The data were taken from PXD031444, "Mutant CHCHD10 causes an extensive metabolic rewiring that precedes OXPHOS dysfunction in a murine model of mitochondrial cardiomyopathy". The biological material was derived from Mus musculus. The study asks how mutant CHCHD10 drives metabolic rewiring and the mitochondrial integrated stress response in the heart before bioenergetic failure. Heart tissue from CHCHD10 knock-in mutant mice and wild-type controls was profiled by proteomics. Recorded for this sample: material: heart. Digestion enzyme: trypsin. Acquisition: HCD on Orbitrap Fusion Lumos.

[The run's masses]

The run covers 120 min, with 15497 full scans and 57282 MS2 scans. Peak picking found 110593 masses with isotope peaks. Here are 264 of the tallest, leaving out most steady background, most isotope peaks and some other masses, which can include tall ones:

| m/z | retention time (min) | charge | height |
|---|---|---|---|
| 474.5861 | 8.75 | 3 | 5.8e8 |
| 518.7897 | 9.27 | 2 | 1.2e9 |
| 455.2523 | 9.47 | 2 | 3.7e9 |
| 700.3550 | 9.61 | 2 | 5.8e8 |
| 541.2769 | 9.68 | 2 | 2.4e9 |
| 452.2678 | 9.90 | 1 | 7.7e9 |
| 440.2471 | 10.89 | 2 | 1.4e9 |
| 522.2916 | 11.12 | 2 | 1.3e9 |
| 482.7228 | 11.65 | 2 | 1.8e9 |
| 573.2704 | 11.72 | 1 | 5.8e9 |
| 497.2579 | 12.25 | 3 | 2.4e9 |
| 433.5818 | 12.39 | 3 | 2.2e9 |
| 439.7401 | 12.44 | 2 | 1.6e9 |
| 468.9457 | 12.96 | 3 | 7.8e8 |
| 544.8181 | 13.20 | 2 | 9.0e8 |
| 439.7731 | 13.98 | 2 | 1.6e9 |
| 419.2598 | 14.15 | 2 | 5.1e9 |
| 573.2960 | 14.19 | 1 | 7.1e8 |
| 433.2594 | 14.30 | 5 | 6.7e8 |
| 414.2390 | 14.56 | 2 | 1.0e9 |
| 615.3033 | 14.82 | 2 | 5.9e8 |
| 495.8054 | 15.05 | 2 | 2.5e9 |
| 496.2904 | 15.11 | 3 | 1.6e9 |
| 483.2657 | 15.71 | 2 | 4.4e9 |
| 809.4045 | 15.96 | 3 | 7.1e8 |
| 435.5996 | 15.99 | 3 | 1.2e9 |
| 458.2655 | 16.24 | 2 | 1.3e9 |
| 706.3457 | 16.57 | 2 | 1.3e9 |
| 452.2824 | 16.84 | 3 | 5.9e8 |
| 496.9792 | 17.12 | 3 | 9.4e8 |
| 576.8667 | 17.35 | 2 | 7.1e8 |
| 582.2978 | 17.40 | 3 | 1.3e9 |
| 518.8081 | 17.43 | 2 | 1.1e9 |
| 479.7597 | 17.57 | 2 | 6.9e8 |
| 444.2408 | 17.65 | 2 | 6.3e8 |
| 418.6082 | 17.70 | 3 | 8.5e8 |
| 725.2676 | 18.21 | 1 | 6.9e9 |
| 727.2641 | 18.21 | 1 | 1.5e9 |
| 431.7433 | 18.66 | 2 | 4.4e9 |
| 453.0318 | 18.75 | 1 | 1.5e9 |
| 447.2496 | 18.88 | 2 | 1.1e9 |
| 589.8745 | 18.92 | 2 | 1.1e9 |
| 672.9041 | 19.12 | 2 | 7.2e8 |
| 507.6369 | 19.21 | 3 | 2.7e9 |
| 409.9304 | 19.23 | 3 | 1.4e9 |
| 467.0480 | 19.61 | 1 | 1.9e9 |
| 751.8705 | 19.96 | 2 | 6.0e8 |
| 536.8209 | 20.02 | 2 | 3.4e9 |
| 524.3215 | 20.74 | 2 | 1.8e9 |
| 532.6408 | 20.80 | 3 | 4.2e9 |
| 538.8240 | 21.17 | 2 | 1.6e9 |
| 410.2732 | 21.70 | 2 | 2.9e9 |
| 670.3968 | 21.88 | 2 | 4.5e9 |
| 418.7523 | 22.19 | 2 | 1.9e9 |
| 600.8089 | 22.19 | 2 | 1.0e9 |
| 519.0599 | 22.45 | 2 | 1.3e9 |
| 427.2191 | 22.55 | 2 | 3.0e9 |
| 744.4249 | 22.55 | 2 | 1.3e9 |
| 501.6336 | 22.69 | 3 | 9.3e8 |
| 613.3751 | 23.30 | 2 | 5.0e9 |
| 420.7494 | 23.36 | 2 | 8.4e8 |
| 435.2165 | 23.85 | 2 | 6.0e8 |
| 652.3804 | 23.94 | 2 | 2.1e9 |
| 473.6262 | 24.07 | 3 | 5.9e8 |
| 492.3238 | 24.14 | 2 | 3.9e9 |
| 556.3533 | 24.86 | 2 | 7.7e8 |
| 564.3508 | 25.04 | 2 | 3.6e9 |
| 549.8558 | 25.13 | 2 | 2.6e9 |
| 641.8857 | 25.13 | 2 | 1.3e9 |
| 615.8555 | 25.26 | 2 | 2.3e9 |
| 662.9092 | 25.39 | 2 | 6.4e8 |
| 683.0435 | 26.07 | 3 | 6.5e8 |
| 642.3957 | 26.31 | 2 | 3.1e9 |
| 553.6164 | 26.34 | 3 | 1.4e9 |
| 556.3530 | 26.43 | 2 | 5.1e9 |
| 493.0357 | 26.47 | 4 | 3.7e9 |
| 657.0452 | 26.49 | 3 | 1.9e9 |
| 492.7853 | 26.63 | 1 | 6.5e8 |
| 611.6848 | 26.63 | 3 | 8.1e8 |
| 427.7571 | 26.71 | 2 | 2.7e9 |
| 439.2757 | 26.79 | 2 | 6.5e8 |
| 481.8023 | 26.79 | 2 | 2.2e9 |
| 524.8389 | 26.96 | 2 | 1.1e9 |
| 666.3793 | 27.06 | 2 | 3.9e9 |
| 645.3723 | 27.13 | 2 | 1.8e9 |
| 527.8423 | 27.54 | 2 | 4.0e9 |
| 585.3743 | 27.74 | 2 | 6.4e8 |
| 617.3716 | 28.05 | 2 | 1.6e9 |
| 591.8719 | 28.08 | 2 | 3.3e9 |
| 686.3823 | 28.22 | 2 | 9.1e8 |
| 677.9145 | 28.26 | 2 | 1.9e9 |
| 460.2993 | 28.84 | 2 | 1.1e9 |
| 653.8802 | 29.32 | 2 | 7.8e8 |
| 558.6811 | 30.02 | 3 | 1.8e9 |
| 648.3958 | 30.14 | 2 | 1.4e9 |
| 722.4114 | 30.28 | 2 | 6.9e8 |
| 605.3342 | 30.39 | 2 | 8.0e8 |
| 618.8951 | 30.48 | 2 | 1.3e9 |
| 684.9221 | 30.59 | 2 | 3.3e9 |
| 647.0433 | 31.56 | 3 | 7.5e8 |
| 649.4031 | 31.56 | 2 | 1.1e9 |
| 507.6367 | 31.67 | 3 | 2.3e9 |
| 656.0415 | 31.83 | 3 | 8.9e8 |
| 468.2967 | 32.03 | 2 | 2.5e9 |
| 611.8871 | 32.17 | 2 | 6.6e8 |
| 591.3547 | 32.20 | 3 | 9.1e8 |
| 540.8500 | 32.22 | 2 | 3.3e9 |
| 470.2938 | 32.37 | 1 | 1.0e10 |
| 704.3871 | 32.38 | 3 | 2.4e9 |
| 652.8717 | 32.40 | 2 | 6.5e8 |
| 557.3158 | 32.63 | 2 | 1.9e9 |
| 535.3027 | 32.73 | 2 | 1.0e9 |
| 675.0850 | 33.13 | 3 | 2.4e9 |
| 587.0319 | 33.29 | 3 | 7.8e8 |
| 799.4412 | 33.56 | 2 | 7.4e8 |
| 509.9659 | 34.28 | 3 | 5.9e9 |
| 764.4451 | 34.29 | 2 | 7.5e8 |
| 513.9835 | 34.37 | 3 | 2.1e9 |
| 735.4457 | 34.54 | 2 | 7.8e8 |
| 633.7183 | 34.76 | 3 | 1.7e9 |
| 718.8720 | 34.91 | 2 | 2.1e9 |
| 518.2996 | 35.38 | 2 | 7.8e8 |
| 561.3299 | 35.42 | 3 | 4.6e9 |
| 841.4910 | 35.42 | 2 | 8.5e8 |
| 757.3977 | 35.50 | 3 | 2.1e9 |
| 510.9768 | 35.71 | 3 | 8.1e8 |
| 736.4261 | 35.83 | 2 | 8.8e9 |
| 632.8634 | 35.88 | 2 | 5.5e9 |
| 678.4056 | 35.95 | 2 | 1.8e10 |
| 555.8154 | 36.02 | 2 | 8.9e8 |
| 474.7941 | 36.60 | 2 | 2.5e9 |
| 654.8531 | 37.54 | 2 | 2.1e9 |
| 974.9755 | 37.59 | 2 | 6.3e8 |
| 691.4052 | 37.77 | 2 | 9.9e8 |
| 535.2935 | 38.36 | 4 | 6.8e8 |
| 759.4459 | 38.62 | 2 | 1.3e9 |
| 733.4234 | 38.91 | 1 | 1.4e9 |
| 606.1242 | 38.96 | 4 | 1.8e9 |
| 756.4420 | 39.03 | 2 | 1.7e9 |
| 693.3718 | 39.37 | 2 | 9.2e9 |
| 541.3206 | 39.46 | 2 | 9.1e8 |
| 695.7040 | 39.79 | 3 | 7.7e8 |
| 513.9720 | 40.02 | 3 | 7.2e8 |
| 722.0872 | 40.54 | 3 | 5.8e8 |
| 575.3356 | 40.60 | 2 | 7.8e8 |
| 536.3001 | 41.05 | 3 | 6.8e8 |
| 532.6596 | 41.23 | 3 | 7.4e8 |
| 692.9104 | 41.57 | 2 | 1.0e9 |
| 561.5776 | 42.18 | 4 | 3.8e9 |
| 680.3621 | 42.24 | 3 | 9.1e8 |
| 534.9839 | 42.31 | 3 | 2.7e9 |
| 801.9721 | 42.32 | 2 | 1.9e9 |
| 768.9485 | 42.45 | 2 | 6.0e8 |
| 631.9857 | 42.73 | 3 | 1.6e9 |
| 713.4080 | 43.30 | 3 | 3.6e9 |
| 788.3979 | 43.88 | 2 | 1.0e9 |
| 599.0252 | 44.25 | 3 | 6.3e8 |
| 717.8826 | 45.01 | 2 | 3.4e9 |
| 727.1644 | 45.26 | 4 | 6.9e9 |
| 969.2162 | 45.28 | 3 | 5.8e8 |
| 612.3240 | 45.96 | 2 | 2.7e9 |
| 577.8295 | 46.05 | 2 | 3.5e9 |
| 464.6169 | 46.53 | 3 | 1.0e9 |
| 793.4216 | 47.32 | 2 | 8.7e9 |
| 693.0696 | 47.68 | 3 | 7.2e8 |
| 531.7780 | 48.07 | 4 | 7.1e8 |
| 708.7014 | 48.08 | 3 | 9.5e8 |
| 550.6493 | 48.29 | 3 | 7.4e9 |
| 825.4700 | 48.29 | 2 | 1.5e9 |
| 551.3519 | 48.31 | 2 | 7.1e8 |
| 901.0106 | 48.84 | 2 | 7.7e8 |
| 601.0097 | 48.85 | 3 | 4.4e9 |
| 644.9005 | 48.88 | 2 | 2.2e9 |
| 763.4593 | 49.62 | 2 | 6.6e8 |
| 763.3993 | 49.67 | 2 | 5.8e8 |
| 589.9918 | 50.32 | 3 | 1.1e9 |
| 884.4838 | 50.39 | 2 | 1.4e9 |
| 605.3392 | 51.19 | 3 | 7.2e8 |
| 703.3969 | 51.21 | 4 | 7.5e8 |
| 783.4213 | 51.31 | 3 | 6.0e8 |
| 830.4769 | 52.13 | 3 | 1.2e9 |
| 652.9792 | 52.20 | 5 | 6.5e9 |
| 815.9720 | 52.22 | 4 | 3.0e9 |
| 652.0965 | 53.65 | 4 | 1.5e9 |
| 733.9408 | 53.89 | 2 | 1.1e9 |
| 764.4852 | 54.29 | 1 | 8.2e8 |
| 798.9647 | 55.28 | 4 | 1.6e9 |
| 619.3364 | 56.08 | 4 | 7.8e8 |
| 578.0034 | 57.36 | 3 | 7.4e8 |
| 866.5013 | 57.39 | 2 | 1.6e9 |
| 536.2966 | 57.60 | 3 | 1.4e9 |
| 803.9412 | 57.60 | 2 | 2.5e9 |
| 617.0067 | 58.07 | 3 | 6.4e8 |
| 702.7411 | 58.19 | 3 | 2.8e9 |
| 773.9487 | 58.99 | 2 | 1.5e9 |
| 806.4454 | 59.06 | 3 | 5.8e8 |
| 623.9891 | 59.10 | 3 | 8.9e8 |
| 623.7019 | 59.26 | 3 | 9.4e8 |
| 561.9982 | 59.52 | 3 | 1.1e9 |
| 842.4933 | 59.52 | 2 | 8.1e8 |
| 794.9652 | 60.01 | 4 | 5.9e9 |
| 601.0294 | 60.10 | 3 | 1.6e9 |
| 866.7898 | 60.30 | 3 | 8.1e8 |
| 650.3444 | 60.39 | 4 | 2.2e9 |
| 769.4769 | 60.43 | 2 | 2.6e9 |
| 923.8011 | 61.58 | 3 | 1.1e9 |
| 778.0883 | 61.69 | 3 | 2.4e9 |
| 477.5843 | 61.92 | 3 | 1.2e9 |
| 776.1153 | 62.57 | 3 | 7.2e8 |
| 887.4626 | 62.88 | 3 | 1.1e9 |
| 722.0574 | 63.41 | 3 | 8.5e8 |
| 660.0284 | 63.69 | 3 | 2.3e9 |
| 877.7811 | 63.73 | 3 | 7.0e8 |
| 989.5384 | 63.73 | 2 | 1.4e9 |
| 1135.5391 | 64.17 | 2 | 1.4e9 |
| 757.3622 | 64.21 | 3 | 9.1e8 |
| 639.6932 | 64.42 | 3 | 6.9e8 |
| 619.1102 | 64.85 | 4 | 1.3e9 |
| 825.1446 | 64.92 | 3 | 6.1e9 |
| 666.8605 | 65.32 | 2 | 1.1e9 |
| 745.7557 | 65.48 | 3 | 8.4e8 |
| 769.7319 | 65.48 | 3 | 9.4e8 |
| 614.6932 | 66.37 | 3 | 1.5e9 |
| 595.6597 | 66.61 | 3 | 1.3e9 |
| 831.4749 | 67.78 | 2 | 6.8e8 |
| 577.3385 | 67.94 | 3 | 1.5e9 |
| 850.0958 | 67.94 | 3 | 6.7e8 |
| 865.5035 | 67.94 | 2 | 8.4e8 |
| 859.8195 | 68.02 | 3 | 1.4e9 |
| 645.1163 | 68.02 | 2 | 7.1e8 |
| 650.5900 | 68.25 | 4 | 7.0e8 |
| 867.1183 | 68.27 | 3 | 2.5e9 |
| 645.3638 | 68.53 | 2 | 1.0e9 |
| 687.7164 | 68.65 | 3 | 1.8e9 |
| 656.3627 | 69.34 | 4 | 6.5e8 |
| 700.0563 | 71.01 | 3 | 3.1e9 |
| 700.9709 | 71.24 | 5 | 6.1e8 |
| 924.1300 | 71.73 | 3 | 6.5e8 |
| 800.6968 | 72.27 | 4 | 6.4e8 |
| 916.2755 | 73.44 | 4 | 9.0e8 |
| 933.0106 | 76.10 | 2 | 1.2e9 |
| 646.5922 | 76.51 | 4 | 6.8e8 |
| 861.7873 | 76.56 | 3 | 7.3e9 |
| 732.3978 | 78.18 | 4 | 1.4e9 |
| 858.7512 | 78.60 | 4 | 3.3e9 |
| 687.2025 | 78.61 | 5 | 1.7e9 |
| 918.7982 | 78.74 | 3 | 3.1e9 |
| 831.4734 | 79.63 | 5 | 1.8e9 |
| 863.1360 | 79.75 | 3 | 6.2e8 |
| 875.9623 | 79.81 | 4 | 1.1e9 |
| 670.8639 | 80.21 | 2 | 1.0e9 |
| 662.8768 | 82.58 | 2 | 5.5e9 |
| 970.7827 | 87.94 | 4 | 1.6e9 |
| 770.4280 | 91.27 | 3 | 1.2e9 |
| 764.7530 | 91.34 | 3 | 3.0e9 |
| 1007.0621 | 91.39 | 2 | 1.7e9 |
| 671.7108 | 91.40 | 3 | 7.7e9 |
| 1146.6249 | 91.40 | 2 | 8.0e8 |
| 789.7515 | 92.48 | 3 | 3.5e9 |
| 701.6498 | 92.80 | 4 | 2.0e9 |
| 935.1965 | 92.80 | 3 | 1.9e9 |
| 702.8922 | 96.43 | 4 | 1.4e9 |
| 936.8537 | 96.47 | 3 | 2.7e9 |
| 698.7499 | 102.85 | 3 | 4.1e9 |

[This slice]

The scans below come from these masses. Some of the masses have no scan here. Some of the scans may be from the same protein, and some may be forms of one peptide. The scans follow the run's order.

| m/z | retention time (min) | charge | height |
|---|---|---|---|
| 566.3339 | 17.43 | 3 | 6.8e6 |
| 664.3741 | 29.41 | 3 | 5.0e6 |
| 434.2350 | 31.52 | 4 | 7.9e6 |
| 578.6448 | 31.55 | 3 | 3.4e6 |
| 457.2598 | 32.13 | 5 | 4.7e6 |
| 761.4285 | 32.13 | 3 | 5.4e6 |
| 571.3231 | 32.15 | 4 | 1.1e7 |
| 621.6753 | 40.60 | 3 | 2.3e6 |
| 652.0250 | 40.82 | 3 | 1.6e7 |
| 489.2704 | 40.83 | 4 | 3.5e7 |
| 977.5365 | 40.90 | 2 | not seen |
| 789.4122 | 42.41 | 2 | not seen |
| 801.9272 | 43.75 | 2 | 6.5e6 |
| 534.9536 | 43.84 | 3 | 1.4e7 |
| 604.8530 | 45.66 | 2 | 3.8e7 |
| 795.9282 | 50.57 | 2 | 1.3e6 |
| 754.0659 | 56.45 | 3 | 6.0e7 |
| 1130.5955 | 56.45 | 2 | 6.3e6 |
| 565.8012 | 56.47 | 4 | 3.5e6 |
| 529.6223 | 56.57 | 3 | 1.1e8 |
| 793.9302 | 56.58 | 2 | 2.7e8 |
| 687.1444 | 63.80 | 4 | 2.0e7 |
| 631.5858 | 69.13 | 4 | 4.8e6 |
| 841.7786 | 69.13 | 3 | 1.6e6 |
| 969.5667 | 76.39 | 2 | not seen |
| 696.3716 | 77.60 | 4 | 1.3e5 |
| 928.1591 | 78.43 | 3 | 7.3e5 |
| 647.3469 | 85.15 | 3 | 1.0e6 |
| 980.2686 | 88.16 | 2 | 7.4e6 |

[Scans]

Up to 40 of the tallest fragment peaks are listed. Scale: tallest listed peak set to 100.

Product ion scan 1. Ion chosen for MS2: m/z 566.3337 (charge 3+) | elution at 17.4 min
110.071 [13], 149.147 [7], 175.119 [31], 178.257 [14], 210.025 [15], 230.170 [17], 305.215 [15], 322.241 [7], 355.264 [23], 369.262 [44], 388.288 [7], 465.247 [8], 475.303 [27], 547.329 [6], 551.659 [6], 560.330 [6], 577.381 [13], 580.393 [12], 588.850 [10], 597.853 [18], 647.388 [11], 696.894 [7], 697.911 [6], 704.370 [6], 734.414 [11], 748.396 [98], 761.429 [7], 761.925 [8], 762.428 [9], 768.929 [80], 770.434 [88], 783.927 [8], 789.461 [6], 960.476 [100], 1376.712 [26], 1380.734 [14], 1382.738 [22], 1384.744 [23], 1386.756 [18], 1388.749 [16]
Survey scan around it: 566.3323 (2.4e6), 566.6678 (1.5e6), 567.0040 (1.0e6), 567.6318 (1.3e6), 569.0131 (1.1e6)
Identified fragments: {"y(1)": 175.119, "y(7)": 748.396, "y(9)": 960.476, "b(1)²⁺": 369.262, "b(3)²⁺": 475.303, "b(5)²⁺": 547.329, "b(6)²⁺": 597.853, "b(7)²⁺": 647.388, "b(8)²⁺": 697.911, "b(6)-H2O²⁺": 588.850, "prec-H2O³⁺": 560.330, "tag ion": 305.215}
Shortlist: {"[TMTpro]-K[TMTpro]PDGSTVTQR": "99%"}
Source protein: Pyridoxal kinase (Pdxk, Q8K183)

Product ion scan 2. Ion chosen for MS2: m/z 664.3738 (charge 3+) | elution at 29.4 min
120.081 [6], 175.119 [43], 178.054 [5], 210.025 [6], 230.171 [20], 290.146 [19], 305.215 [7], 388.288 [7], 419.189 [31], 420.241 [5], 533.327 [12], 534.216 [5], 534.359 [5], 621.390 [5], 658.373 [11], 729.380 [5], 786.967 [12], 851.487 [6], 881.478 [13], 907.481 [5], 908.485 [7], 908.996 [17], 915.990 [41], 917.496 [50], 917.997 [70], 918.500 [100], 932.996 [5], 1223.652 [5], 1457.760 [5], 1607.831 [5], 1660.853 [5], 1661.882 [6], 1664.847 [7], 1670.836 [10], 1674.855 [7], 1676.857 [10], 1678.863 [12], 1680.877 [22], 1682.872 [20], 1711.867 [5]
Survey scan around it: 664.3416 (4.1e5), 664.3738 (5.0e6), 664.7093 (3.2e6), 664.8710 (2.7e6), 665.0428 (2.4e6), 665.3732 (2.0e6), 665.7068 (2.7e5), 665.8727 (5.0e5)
Identified fragments: {"y(1)": 175.119, "y(2)": 290.146, "y(3)": 419.189, "y(4)": 534.216, "y(8)": 1223.652, "y(10)": 1457.760, "y(10)²⁺": 729.380, "b(2)": 534.359, "b(3)": 621.390, "b(9)²⁺": 786.967, "b(10)²⁺": 851.487, "b(11)²⁺": 908.996, "prec-H2O³⁺": 658.373, "imm. F": 120.081, "tag ion": 305.215}
Shortlist: {"[TMTpro]-KTSFGSLK[TMTpro]DEDR": "75%", "K[TMTpro]TSFGSLK[TMTpro]DEDR": "20%"}
Same sequence; the site is what is uncertain.
Source protein: NADH dehydrogenase [ubiquinone] flavoprotein 1, mitochondrial (Ndufv1, Q91YT0)

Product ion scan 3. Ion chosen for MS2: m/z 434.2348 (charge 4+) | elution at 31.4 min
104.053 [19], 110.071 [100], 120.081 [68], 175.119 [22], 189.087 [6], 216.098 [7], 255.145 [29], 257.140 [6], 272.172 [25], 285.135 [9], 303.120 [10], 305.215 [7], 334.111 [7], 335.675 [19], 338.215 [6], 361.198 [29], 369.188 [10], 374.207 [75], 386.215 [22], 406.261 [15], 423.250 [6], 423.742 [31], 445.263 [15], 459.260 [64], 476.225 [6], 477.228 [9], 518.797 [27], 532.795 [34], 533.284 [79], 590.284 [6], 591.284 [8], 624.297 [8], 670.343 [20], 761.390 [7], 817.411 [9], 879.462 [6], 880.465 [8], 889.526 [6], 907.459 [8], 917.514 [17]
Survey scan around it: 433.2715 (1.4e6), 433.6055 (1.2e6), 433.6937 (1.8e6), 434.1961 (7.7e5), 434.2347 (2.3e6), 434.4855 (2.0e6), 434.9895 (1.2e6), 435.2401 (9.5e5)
Identified fragments: {"y(1)": 175.119, "y(2)": 272.172, "y(3)": 386.215, "y(4)": 533.284, "y(5)": 670.343, "y(5)²⁺": 335.675, "y(6)": 817.411, "b(4)²⁺": 374.207, "b(5)²⁺": 423.742, "b(6)": 917.514, "b(6)²⁺": 459.260, "b(7)²⁺": 532.795, "y(2)-NH3": 255.145, "y(3)-NH3": 369.188, "internal-FH-CO": 257.140, "internal-FH": 285.135, "imm. H": 110.071, "imm. F": 120.081, "tag ion": 305.215}
Shortlist: {"[TMTpro]-RGNDVAFHFNPR": "99%"}
Source protein: Galectin-3 (Lgals3, P16110)

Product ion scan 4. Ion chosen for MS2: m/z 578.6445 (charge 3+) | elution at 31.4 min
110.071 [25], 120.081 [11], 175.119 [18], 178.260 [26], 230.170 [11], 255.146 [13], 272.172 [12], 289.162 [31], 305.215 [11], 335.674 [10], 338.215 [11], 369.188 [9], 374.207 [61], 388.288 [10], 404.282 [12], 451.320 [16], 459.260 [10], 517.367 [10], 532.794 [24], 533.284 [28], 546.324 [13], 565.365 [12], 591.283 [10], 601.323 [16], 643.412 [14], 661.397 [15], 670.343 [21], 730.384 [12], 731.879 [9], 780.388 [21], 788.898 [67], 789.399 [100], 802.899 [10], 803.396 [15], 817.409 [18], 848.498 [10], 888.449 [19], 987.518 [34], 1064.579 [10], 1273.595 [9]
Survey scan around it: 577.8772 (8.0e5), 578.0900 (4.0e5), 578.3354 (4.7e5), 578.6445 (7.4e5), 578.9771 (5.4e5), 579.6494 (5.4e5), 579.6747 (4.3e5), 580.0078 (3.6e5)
The same neutral mass as scan 3, at another charge and at about the same time. The peaks in common include scan 3's b(6)²⁺, b(7)²⁺, y(1), y(2), y(4), y(5), y(5)²⁺ and y(6).
Identified fragments: {"y(1)": 175.119, "y(2)": 272.172, "y(4)": 533.284, "y(5)": 670.343, "y(5)²⁺": 335.674, "y(6)": 817.409, "y(7)": 888.449, "y(8)": 987.518, "b(4)²⁺": 374.207, "b(6)²⁺": 459.260, "b(7)": 1064.579, "b(7)²⁺": 532.794, "b(8)²⁺": 601.323, "b(10)²⁺": 731.879, "y(2)-NH3": 255.146, "y(3)-NH3": 369.188, "b(4)-NH3": 730.384, "imm. H": 110.071, "imm. F": 120.081, "tag ion": 305.215}
Shortlist: {"[TMTpro]-RGNDVAFHFNPR": "99%"}
Source protein: Galectin-3 (Lgals3, P16110)

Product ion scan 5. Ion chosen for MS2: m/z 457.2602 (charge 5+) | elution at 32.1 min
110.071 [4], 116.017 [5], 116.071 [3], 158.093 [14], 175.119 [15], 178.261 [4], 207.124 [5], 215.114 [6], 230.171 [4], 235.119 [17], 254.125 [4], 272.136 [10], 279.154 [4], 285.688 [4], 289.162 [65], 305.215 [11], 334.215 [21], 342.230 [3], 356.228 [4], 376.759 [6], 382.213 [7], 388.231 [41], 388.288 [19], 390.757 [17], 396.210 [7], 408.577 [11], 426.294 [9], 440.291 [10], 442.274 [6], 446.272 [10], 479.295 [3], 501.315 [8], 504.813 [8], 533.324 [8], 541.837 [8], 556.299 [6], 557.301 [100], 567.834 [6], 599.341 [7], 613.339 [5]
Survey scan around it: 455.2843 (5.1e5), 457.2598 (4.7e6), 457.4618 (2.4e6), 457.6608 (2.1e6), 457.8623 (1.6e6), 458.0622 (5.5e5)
Identified fragments: {"y(1)": 175.119, "y(3)": 289.162, "y(4)": 388.231, "y(5)": 501.315, "b(1)": 442.274, "b(2)": 557.301, "b(2)²⁺": 279.154, "b(4)²⁺": 396.210, "b(5)³⁺": 408.577, "b(6)³⁺": 446.272, "b(7)³⁺": 479.295, "y(1)-NH3": 158.093, "y(2)-NH3": 215.114, "y(3)-NH3": 272.136, "internal-PH-CO": 207.124, "internal-PH": 235.119, "imm. H": 110.071, "tag ion": 305.215}
Shortlist: {"[TMTpro]-HDPHK[TMTpro]LVEGC[Carbamidomethyl]LVGGR": "99%"}
Source protein: NADH dehydrogenase [ubiquinone] flavoprotein 1, mitochondrial (Ndufv1, Q91YT0)

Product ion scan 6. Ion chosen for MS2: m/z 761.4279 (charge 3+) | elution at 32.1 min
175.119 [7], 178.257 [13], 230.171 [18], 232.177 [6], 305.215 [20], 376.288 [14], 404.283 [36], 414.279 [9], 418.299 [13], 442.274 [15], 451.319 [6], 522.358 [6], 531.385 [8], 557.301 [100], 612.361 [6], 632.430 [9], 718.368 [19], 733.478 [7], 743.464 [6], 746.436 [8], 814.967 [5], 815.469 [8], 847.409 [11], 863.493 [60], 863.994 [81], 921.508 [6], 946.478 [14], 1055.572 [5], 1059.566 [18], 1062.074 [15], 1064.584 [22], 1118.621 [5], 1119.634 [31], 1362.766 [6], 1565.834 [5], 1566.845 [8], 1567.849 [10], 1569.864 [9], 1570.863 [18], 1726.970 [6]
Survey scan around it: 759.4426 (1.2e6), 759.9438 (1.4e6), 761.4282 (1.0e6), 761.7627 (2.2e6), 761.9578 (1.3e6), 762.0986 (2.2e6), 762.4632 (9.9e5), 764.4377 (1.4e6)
Same neutral mass as scan 5, at another charge and at about the same time. Recurring here: scan 5's b(1), b(2) and y(1).
Identified fragments: {"y(1)": 175.119, "y(7)": 718.368, "y(8)": 847.409, "y(9)": 946.478, "y(10)": 1059.566, "y(11)²⁺": 746.436, "y(12)²⁺": 814.967, "y(13)²⁺": 863.493, "b(1)": 442.274, "b(2)": 557.301, "b(5)²⁺": 612.361, "a(1)": 414.279, "tag ion": 305.215, "y(12)²⁺+i": 815.469, "y(13)²⁺+i": 863.994}
Shortlist: {"[TMTpro]-HDPHK[TMTpro]LVEGC[Carbamidomethyl]LVGGR": "99%"}
Source protein: NADH dehydrogenase [ubiquinone] flavoprotein 1, mitochondrial (Ndufv1, Q91YT0)

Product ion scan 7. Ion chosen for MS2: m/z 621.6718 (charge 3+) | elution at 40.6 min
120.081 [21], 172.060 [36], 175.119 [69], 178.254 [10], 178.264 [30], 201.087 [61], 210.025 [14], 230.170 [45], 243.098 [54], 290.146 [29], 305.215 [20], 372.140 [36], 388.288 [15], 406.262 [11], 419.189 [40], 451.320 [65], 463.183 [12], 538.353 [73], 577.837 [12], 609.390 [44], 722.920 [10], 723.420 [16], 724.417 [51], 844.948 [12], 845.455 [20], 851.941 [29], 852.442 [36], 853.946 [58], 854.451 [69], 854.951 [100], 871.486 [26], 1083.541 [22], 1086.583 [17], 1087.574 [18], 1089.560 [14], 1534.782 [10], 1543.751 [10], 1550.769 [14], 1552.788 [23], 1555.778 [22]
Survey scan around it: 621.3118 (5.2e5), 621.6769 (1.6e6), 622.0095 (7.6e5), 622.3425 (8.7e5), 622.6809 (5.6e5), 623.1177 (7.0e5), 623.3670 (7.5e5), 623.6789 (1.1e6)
Identified fragments: {"y(1)": 175.119, "y(2)": 290.146, "y(3)": 419.189, "b(1)": 406.262, "b(8)²⁺": 722.920, "b(10)²⁺": 844.948, "imm. F": 120.081, "tag ion": 305.215, "b(8)²⁺+i": 723.420, "b(10)²⁺+i": 845.455}
Shortlist: {"[TMTpro]-TSFGSLK[TMTpro]DEDR": "90%"}
Source protein: NADH dehydrogenase [ubiquinone] flavoprotein 1, mitochondrial (Ndufv1, Q91YT0)

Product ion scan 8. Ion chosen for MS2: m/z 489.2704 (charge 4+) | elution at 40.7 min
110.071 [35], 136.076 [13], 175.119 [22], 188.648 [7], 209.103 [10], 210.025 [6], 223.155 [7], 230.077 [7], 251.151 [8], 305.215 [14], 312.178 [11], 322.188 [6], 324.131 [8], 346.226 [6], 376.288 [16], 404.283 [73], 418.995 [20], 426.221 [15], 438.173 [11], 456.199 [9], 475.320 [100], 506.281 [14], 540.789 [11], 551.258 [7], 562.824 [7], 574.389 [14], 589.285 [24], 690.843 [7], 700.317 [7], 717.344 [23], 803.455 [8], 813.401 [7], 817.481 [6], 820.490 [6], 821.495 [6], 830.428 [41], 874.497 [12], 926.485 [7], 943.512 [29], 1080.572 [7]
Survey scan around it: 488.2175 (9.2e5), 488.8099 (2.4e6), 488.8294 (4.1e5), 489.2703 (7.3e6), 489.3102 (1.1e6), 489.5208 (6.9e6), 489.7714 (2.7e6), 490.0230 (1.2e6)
Identified fragments: {"y(1)": 175.119, "y(2)": 312.178, "y(3)": 426.221, "y(4)": 589.285, "y(5)": 717.344, "y(6)": 830.428, "y(7)": 943.512, "y(8)": 1080.572, "y(8)²⁺": 540.789, "y(11)²⁺": 690.843, "b(1)": 404.283, "b(2)": 475.320, "b(3)": 574.389, "b(5)": 803.455, "b(6)": 874.497, "b(7)²⁺": 506.281, "b(8)²⁺": 562.824, "y(5)-NH3": 700.317, "y(6)-NH3": 813.401, "y(7)-NH3": 926.485, "a(1)": 376.288, "internal-AH": 209.103, "internal-HL-CO": 223.155, "internal-ND": 230.077, "internal-HL": 251.151, "internal-AHL": 322.188, "internal-DAH": 324.131, "internal-NDAH": 438.173, "imm. H": 110.071, "imm. Y": 136.076, "tag ion": 305.215}
Shortlist: {"[TMTpro]-VAVNDAHLLQYNHR": "99%"}
Source protein: Galectin-3 (Lgals3, P16110)

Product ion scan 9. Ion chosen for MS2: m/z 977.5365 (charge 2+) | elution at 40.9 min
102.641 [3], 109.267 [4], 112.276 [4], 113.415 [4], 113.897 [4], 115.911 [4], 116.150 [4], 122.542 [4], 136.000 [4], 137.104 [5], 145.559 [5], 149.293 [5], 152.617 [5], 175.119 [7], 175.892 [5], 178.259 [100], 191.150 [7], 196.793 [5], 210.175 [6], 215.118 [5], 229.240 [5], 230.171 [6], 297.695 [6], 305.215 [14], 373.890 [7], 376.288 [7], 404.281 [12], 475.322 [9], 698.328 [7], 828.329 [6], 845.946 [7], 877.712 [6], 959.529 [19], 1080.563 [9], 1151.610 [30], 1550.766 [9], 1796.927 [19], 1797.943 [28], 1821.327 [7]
The same neutral mass as scan 8, at another charge and at about the same time. The peaks in common include scan 8's b(1), b(2), y(1) and y(8).
Identified fragments: {"y(1)": 175.119, "y(8)": 1080.563, "y(9)": 1151.610, "y(13)": 1550.766, "b(1)": 404.281, "b(2)": 475.322, "a(1)": 376.288, "tag ion": 305.215}
Shortlist: {"[TMTpro]-VAVNDAHLLQYNHR": "90%"}
Source protein: Galectin-3 (Lgals3, P16110)

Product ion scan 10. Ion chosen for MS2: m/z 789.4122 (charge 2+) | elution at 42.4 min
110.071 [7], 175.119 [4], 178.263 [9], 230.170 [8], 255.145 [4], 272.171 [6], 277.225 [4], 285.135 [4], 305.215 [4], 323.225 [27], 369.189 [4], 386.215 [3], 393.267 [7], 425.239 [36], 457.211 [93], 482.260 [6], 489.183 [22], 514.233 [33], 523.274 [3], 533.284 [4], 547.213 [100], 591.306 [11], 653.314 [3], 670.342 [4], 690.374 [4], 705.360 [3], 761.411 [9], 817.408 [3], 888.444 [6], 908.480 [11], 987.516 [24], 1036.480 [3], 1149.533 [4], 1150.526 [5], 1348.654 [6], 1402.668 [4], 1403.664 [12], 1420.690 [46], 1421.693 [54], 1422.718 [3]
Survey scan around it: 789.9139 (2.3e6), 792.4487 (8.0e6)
Compared with scan 3, this peptide measures about 156.10 Da lighter. The peaks in common include that scan's y(1), y(2), y(3), y(4), y(5) and y(6). Shifted by that mass: that scan's b(6) to 761.411 (b(5) here).
Identified fragments: {"y(1)": 175.119, "y(2)": 272.171, "y(3)": 386.215, "y(4)": 533.284, "y(5)": 670.342, "y(6)": 817.408, "y(7)": 888.444, "y(8)": 987.516, "b(3)": 591.306, "b(4)": 690.374, "b(5)": 761.411, "b(6)": 908.480, "b(7)²⁺": 523.274, "y(2)-NH3": 255.145, "y(3)-NH3": 369.189, "y(5)-NH3": 653.314, "imm. H": 110.071, "tag ion": 305.215}
Shortlist: {"[TMTpro]-GNDVAFHFNPR": "99%"}
Source protein: Galectin-3 (Lgals3, P16110)

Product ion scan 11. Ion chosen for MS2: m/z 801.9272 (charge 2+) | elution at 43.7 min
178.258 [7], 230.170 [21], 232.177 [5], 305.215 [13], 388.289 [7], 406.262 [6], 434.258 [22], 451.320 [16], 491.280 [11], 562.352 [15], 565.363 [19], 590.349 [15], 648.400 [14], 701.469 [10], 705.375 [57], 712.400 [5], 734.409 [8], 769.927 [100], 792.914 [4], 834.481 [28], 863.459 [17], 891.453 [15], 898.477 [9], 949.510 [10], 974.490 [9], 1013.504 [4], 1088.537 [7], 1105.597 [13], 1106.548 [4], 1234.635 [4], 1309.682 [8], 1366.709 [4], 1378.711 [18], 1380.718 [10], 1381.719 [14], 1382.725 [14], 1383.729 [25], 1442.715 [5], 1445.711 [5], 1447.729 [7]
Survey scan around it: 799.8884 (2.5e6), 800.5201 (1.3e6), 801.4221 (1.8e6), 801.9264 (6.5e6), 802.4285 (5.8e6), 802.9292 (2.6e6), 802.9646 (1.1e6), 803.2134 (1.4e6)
Identified fragments: {"y(1)": 451.320, "y(2)": 565.363, "y(3)": 712.400, "y(4)": 898.477, "y(5)": 1013.504, "b(1)": 434.258, "b(2)": 491.280, "b(3)": 590.349, "b(4)": 705.375, "b(5)": 891.453, "y(3)-CH4SO": 648.400, "y(4)-CH4SO": 834.481, "y(5)-CH4SO": 949.510, "y(7)-CH4SO": 1105.597, "b(6)-CH4SO": 974.490, "b(7)-CH4SO": 1088.537, "a(1)": 406.262, "a(3)": 562.352, "a(5)": 863.459, "prec-CH4SO²⁺": 769.927, "prec-H2O²⁺": 792.914, "tag ion": 305.215}
Shortlist: {"[TMTpro]-EGVDWM[Oxidation]NK[TMTpro]": "99%"}
Source protein: NADH dehydrogenase [ubiquinone] flavoprotein 1, mitochondrial (Ndufv1, Q91YT0)

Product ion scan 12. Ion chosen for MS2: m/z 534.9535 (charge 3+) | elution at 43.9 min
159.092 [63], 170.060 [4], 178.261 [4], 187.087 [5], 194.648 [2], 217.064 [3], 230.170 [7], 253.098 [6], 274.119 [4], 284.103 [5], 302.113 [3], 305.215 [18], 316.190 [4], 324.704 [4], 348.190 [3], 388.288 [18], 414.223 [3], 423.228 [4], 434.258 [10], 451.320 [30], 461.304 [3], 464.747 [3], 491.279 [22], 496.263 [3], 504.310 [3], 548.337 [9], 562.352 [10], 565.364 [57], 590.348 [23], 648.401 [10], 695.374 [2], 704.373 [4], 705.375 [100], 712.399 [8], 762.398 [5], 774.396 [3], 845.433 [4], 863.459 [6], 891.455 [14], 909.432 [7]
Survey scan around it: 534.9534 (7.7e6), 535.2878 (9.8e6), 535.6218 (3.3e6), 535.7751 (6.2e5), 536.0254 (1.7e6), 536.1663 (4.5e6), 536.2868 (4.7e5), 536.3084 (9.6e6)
The same neutral mass as scan 11, at another charge and at about the same time. Shared peaks include scan 11's b(1), b(2), b(3), b(4), b(5), y(1), y(2) and y(3).
Identified fragments: {"y(1)": 451.320, "y(2)": 565.364, "y(3)": 712.399, "b(1)": 434.258, "b(2)": 491.279, "b(3)": 590.348, "b(4)": 705.375, "b(5)": 891.455, "y(2)-NH3": 548.337, "y(3)-CH4SO": 648.401, "y(3)-NH3": 695.374, "y(3)-NH3²⁺": 348.190, "a(3)": 562.352, "a(5)": 863.459, "internal-DW-CO": 274.119, "internal-DW": 302.113, "imm. W": 159.092, "tag ion": 305.215}
Shortlist: {"[TMTpro]-EGVDWM[Oxidation]NK[TMTpro]": "99%"}
Source protein: NADH dehydrogenase [ubiquinone] flavoprotein 1, mitochondrial (Ndufv1, Q91YT0)

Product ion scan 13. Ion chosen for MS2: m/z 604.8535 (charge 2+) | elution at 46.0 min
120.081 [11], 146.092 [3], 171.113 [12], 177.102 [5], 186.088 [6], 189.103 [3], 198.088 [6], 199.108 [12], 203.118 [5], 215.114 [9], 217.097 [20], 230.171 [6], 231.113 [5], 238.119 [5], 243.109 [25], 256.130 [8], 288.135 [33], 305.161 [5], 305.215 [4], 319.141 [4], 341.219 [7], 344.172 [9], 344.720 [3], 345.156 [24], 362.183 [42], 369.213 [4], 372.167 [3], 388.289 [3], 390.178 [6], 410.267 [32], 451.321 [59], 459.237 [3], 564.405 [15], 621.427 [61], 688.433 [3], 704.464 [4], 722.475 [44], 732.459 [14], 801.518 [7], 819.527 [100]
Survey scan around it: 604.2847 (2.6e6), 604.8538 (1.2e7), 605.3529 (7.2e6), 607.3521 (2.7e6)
Identified fragments: {"y(1)": 451.321, "y(2)": 564.405, "y(3)": 621.427, "y(4)": 722.475, "y(5)": 819.527, "y(5)²⁺": 410.267, "b(3)": 186.088, "b(4)": 243.109, "b(5)": 390.178, "y(4)-H2O": 704.464, "y(5)-H2O": 801.518, "b(5)-H2O": 372.167, "a(4)": 215.114, "a(5)": 362.183, "internal-GL": 171.113, "internal-PT": 199.108, "internal-PTG-H2O": 238.119, "internal-PTG": 256.130, "internal-PTGL": 369.213, "imm. F": 120.081, "tag ion": 305.215}
Shortlist: {"GGAGFPTGLK[TMTpro]": "99%"}
Source protein: NADH dehydrogenase [ubiquinone] flavoprotein 1, mitochondrial (Ndufv1, Q91YT0)

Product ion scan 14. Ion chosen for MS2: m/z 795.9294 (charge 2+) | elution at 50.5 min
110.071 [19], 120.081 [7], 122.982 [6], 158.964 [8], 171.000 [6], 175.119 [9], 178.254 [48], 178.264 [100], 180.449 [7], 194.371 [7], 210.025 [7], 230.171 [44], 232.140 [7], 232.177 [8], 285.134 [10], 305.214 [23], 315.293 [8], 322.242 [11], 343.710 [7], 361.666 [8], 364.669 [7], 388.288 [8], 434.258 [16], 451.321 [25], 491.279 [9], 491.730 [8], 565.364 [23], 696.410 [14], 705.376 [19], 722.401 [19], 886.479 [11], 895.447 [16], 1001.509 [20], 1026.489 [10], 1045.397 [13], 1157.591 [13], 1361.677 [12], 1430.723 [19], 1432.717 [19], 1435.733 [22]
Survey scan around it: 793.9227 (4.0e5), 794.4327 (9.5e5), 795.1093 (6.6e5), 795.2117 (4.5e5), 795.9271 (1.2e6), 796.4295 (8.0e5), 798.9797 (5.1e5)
Compared with scan 12, the neutral mass is about 11.99 Da lighter. Shared peaks include that scan's b(1), b(2), b(4), y(1) and y(2).
Identified fragments: {"y(1)": 451.321, "y(2)": 565.364, "y(3)": 696.410, "y(4)": 886.479, "y(5)": 1001.509, "y(7)": 1157.591, "b(1)": 434.258, "b(2)": 491.279, "b(4)": 705.376, "b(5)": 895.447, "b(6)": 1026.489, "tag ion": 305.214}
Shortlist: {"[TMTpro]-EGVDW[Trp->Kynurenin]MNK[TMTpro]": "90%"}
Source protein: NADH dehydrogenase [ubiquinone] flavoprotein 1, mitochondrial (Ndufv1, Q91YT0)

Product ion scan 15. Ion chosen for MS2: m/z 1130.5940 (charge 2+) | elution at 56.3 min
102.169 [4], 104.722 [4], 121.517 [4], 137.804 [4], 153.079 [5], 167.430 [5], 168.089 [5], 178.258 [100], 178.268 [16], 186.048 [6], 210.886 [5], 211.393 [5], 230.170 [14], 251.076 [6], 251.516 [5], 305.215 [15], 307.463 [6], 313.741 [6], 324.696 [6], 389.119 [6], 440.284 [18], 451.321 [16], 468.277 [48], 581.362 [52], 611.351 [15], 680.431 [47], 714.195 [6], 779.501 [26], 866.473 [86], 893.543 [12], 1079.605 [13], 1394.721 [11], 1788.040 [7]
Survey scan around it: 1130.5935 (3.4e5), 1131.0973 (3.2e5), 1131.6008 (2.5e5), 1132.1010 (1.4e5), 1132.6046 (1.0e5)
Identified fragments: {"y(1)": 451.321, "y(2)": 611.351, "y(5)": 866.473, "b(1)": 468.277, "b(2)": 581.362, "b(3)": 680.431, "b(4)": 779.501, "b(5)": 893.543, "b(7)": 1079.605, "b(10)": 1394.721, "a(1)": 440.284, "tag ion": 305.215}
Shortlist: {"[TMTpro]-YLVVNADEGEPGTC[Carbamidomethyl]K[TMTpro]": "99%"}
Source protein: NADH dehydrogenase [ubiquinone] flavoprotein 1, mitochondrial (Ndufv1, Q91YT0)

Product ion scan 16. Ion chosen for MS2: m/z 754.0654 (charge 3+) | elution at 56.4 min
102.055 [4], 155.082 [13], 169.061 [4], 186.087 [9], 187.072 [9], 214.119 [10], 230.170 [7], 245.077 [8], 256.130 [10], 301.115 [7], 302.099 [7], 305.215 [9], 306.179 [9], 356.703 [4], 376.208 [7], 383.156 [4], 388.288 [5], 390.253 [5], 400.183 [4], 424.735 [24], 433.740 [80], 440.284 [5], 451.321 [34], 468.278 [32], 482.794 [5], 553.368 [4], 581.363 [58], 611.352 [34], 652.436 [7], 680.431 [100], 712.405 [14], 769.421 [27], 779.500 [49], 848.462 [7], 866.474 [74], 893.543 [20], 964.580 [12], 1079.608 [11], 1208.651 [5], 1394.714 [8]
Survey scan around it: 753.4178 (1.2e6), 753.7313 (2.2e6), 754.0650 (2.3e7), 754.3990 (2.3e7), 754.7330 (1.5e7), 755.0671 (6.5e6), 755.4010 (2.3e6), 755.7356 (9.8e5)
Same neutral mass as scan 15, at another charge and at about the same time. Recurring here: scan 15's b(3), b(4), b(5), b(7), b(10), y(1), y(2) and y(5).
Identified fragments: {"y(1)": 451.321, "y(2)": 611.352, "y(2)²⁺": 306.179, "y(3)": 712.405, "y(3)²⁺": 356.703, "y(4)": 769.421, "y(5)": 866.474, "y(5)²⁺": 433.740, "b(1)": 468.278, "b(2)": 581.363, "b(3)": 680.431, "b(4)": 779.500, "b(5)": 893.543, "b(6)": 964.580, "b(7)": 1079.608, "b(8)": 1208.651, "b(10)": 1394.714, "y(4)-H2O²⁺": 376.208, "y(5)-H2O": 848.462, "y(5)-H2O²⁺": 424.735, "a(1)": 440.284, "a(2)": 553.368, "a(3)": 652.436, "internal-PG": 155.082, "internal-NA": 186.087, "internal-AD": 187.072, "internal-VN": 214.119, "internal-DE": 245.077, "internal-PGT": 256.130, "internal-NAD": 301.115, "internal-DEG": 302.099, "internal-VNAD": 400.183, "imm. E": 102.055, "tag ion": 305.215}
Shortlist: {"[TMTpro]-YLVVNADEGEPGTC[Carbamidomethyl]K[TMTpro]": "99%"}
Source protein: NADH dehydrogenase [ubiquinone] flavoprotein 1, mitochondrial (Ndufv1, Q91YT0)

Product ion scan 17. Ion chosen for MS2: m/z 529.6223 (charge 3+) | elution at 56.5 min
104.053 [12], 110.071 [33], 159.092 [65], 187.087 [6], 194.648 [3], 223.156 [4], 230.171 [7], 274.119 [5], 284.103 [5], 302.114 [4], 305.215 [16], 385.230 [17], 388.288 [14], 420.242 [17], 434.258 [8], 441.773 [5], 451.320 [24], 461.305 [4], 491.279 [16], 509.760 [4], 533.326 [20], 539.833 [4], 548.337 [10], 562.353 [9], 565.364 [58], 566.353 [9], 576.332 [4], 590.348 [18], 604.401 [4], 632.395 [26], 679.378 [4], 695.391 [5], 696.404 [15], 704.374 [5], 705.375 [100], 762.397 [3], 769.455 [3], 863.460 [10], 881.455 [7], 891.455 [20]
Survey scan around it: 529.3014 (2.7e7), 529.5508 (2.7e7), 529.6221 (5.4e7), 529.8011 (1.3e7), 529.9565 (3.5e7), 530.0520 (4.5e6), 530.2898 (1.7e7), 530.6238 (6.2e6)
Compared with scan 14, the neutral mass is about 4.00 Da lighter. Shared peaks include that scan's b(1), b(2), b(4), y(1), y(2) and y(3). Shifted by that mass: scan 14's b(5) to 891.455.
Identified fragments: {"y(1)": 451.320, "y(2)": 565.364, "y(3)": 696.404, "b(1)": 434.258, "b(2)": 491.279, "b(3)": 590.348, "b(4)": 705.375, "b(5)": 891.455, "y(2)-NH3": 548.337, "y(3)-NH3": 679.378, "a(3)": 562.353, "a(5)": 863.460, "internal-DW-CO": 274.119, "internal-DW": 302.114, "imm. M": 104.053, "imm. W": 159.092, "tag ion": 305.215}
Shortlist: {"[TMTpro]-EGVDWMNK[TMTpro]": "99%"}
Source protein: NADH dehydrogenase [ubiquinone] flavoprotein 1, mitochondrial (Ndufv1, Q91YT0)

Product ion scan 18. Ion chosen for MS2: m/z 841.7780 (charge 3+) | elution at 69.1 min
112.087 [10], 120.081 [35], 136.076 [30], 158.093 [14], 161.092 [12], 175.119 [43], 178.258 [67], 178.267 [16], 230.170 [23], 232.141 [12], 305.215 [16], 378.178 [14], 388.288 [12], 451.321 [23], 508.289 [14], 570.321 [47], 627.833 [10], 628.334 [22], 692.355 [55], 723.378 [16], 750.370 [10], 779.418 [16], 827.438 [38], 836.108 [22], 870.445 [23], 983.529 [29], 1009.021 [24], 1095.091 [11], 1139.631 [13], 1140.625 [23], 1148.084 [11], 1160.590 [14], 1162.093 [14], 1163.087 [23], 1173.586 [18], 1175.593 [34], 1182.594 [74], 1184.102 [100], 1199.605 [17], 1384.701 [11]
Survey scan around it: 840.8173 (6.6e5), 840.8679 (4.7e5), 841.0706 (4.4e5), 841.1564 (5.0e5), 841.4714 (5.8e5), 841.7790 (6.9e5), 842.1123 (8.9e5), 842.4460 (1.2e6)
Identified fragments: {"y(1)": 175.119, "y(2)": 232.141, "y(4)": 508.289, "y(6)": 723.378, "y(7)": 870.445, "y(8)": 983.529, "y(9)": 1139.631, "y(9)²⁺": 570.321, "y(10)²⁺": 627.833, "y(11)²⁺": 692.355, "b(8)": 1140.625, "b(10)": 1384.701, "b(12)²⁺": 827.438, "y(1)-NH3": 158.093, "y(3)-NH3": 378.178, "a(2)": 161.092, "prec-NH3³⁺": 836.108, "imm. R-NH3": 112.087, "imm. F": 120.081, "imm. Y": 136.076, "tag ion": 305.215}
Shortlist: {"TSFGSLK[TMTpro]DEDRIFTNLYGR": "99%"}
Source protein: NADH dehydrogenase [ubiquinone] flavoprotein 1, mitochondrial (Ndufv1, Q91YT0)

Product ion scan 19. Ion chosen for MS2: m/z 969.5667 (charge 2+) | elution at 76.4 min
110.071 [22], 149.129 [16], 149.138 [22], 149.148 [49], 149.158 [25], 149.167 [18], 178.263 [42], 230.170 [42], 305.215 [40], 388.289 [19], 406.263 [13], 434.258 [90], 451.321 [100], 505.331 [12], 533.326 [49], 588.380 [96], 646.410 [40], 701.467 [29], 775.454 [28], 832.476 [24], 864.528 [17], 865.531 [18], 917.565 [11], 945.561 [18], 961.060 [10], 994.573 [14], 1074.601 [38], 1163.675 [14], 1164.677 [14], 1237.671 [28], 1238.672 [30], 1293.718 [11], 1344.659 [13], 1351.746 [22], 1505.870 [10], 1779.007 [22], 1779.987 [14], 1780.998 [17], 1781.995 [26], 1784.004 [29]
Identified fragments: {"y(1)": 451.321, "y(2)": 588.380, "y(3)": 701.467, "y(4)": 864.528, "y(7)": 1163.675, "b(1)": 434.258, "b(2)": 533.326, "b(3)": 646.410, "b(4)": 775.454, "b(5)": 832.476, "b(6)": 945.561, "b(7)": 1074.601, "b(8)": 1237.671, "a(1)": 406.263, "a(2)": 505.331, "a(6)": 917.565, "prec-NH3²⁺": 961.060, "imm. H": 110.071, "tag ion": 305.215, "y(4)+i": 865.531, "y(7)+i": 1164.677, "b(8)+i": 1238.672}
Shortlist: {"[TMTpro]-EVLEGLEYLHK[TMTpro]": "99%"}
Source protein: Serine/threonine-protein kinase OSR1 (Oxsr1, Q6P9R2)

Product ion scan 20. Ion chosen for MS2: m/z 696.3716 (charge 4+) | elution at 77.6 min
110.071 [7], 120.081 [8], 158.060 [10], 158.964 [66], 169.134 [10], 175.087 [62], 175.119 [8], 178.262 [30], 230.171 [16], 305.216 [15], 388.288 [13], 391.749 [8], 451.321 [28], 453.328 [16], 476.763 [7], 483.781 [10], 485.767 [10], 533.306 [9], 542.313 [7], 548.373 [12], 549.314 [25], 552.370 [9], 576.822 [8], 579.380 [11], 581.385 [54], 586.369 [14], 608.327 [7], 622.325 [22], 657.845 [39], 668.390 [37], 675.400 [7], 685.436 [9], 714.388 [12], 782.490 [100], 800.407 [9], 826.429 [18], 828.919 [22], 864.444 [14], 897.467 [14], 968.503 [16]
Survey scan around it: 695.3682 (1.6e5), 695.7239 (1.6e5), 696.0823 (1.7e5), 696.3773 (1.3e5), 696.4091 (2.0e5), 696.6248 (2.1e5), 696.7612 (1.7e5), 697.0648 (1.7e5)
Identified fragments: {"y(1)": 175.119, "y(5)": 586.369, "y(6)": 685.436, "y(7)": 782.490, "y(7)²⁺": 391.749, "b(3)": 675.400, "b(6)²⁺": 485.767, "b(7)²⁺": 542.313, "b(8)²⁺": 622.325, "b(9)²⁺": 657.845, "b(10)²⁺": 714.388, "b(12)²⁺": 800.407, "b(13)²⁺": 828.919, "b(14)²⁺": 864.444, "b(6)-H2O²⁺": 476.763, "b(7)-H2O²⁺": 533.306, "imm. H": 110.071, "tag ion": 305.216}
Shortlist: {"[TMTpro]-QIEGHTIC[Carbamidomethyl]ALGDGAAW[Oxidation]PVQGLIR": "75%", "none of these": "25%"}
Source protein: NADH dehydrogenase [ubiquinone] flavoprotein 1, mitochondrial (Ndufv1, Q91YT0), if the peptide is right

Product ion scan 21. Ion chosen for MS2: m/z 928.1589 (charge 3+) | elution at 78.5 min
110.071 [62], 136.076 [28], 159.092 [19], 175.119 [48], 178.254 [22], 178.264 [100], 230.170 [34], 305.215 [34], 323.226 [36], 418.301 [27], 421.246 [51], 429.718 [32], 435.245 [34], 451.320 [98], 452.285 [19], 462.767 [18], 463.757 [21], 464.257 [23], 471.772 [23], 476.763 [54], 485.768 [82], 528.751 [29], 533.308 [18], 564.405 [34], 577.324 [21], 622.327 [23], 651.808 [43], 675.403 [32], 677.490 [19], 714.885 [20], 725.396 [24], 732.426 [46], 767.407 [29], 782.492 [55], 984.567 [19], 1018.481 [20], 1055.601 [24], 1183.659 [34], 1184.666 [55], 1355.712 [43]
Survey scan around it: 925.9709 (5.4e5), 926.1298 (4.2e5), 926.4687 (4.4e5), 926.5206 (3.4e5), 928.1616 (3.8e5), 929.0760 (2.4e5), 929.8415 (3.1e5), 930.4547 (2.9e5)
Identified fragments: {"y(1)": 175.119, "y(7)": 782.492, "y(8)": 984.567, "y(9)": 1055.601, "y(11)": 1183.659, "y(13)": 1355.712, "b(3)": 675.403, "b(4)": 732.426, "b(5)²⁺": 435.245, "b(6)²⁺": 485.768, "b(8)²⁺": 622.327, "b(6)-H2O²⁺": 476.763, "b(7)-H2O²⁺": 533.308, "imm. H": 110.071, "imm. W": 159.092, "tag ion": 305.215}
Shortlist: {"[TMTpro]-QIEGHTIC[Carbamidomethyl]ALGDGAAW[Oxidation]PVQGLIR": "75%", "none of these": "25%"}
Source protein: NADH dehydrogenase [ubiquinone] flavoprotein 1, mitochondrial (Ndufv1, Q91YT0), if the peptide is right

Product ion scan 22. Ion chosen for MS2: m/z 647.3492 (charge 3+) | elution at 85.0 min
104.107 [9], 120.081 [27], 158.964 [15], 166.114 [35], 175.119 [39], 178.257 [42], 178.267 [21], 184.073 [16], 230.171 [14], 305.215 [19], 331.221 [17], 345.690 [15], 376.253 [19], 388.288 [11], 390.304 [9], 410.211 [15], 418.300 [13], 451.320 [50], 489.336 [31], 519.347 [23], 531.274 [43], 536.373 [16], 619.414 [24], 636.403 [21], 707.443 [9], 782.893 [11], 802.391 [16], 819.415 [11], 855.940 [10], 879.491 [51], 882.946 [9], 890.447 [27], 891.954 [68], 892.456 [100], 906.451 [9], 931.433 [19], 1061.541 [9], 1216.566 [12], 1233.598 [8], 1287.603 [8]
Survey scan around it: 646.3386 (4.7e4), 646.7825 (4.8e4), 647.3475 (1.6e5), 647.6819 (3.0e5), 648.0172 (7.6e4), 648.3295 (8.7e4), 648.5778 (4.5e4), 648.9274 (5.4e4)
Identified fragments: {"y(1)": 175.119, "y(2)": 331.221, "y(2)²⁺": 166.114, "y(5)²⁺": 345.690, "y(6)": 819.415, "y(6)²⁺": 410.211, "y(8)": 1061.541, "y(8)²⁺": 531.274, "y(10)": 1233.598, "y(13)²⁺": 782.893, "b(1)": 376.253, "b(2)": 489.336, "b(3)": 636.403, "b(4)": 707.443, "b(6)": 879.491, "y(6)-NH3": 802.391, "y(7)-NH3": 931.433, "y(10)-NH3": 1216.566, "y(11)-NH3": 1287.603, "imm. F": 120.081, "tag ion": 305.215}
Shortlist: {"[TMTpro]-ALFAGDIEEMVERR": "99%"}
Source protein: Zinc phosphodiesterase ELAC protein 2 (Elac2, Q80Y81)

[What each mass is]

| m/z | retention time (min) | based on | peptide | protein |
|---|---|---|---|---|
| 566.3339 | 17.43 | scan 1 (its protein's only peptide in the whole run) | [TMTpro]-K[TMTpro]PDGSTVTQR | Pdxk (rests on one peptide) |
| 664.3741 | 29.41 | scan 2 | [TMTpro]-KTSFGSLK[TMTpro]DEDR (site uncertain) | Ndufv1 |
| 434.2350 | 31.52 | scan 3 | [TMTpro]-RGNDVAFHFNPR | Lgals3 |
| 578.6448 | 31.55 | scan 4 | [TMTpro]-RGNDVAFHFNPR | Lgals3 |
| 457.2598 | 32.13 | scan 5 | [TMTpro]-HDPHK[TMTpro]LVEGC[Carbamidomethyl]LVGGR | Ndufv1 |
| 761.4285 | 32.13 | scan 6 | [TMTpro]-HDPHK[TMTpro]LVEGC[Carbamidomethyl]LVGGR | Ndufv1 |
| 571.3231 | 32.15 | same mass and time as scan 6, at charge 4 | [TMTpro]-HDPHK[TMTpro]LVEGC[Carbamidomethyl]LVGGR | Ndufv1 |
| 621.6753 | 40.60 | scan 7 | [TMTpro]-TSFGSLK[TMTpro]DEDR | Ndufv1 |
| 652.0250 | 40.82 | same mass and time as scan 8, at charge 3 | [TMTpro]-VAVNDAHLLQYNHR | Lgals3 |
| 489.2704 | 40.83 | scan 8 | [TMTpro]-VAVNDAHLLQYNHR | Lgals3 |
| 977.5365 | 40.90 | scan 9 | [TMTpro]-VAVNDAHLLQYNHR | Lgals3 |
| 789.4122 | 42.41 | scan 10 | [TMTpro]-GNDVAFHFNPR | Lgals3 |
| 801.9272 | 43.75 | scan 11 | [TMTpro]-EGVDWM[Oxidation]NK[TMTpro] | Ndufv1 |
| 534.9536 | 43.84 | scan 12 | [TMTpro]-EGVDWM[Oxidation]NK[TMTpro] | Ndufv1 |
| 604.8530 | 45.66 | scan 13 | GGAGFPTGLK[TMTpro] | Ndufv1 |
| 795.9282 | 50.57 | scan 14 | [TMTpro]-EGVDW[Trp->Kynurenin]MNK[TMTpro] | Ndufv1 |
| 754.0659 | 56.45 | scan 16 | [TMTpro]-YLVVNADEGEPGTC[Carbamidomethyl]K[TMTpro] | Ndufv1 |
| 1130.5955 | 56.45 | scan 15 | [TMTpro]-YLVVNADEGEPGTC[Carbamidomethyl]K[TMTpro] | Ndufv1 |
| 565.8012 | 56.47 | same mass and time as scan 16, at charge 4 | [TMTpro]-YLVVNADEGEPGTC[Carbamidomethyl]K[TMTpro] | Ndufv1 |
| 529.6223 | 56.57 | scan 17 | [TMTpro]-EGVDWMNK[TMTpro] | Ndufv1 |
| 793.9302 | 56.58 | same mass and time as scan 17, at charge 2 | [TMTpro]-EGVDWMNK[TMTpro] | Ndufv1 |
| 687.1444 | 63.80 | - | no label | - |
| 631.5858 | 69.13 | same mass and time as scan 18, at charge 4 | TSFGSLK[TMTpro]DEDRIFTNLYGR | Ndufv1 |
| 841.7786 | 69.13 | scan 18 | TSFGSLK[TMTpro]DEDRIFTNLYGR | Ndufv1 |
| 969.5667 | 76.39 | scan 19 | [TMTpro]-EVLEGLEYLHK[TMTpro] | Oxsr1 |
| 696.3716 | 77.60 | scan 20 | [TMTpro]-QIEGHTIC[Carbamidomethyl]ALGDGAAW[Oxidation]PVQGLIR (uncertain) | Ndufv1, if the peptide is right |
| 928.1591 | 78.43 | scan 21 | [TMTpro]-QIEGHTIC[Carbamidomethyl]ALGDGAAW[Oxidation]PVQGLIR (uncertain) | Ndufv1, if the peptide is right |
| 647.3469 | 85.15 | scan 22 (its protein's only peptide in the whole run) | [TMTpro]-ALFAGDIEEMVERR | Elac2 (rests on one peptide) |
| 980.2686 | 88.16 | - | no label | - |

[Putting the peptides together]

- Scans 2, 5, 6, 7, 11, 12, 13, 14, 15, 16, 17 and 18: 7 peptides of NADH dehydrogenase [ubiquinone] flavoprotein 1, mitochondrial (Ndufv1, Q91YT0). These scans cover residues 29-48, 89-98, 112-126, 133-147 and 387-394 of its 464 residues. Scans 20 and 21 may belong here too.
- Scans 3, 4, 8, 9 and 10: 3 peptides of Galectin-3 (Lgals3, P16110). These scans cover residues 165-176 and 225-238 of its 264 residues.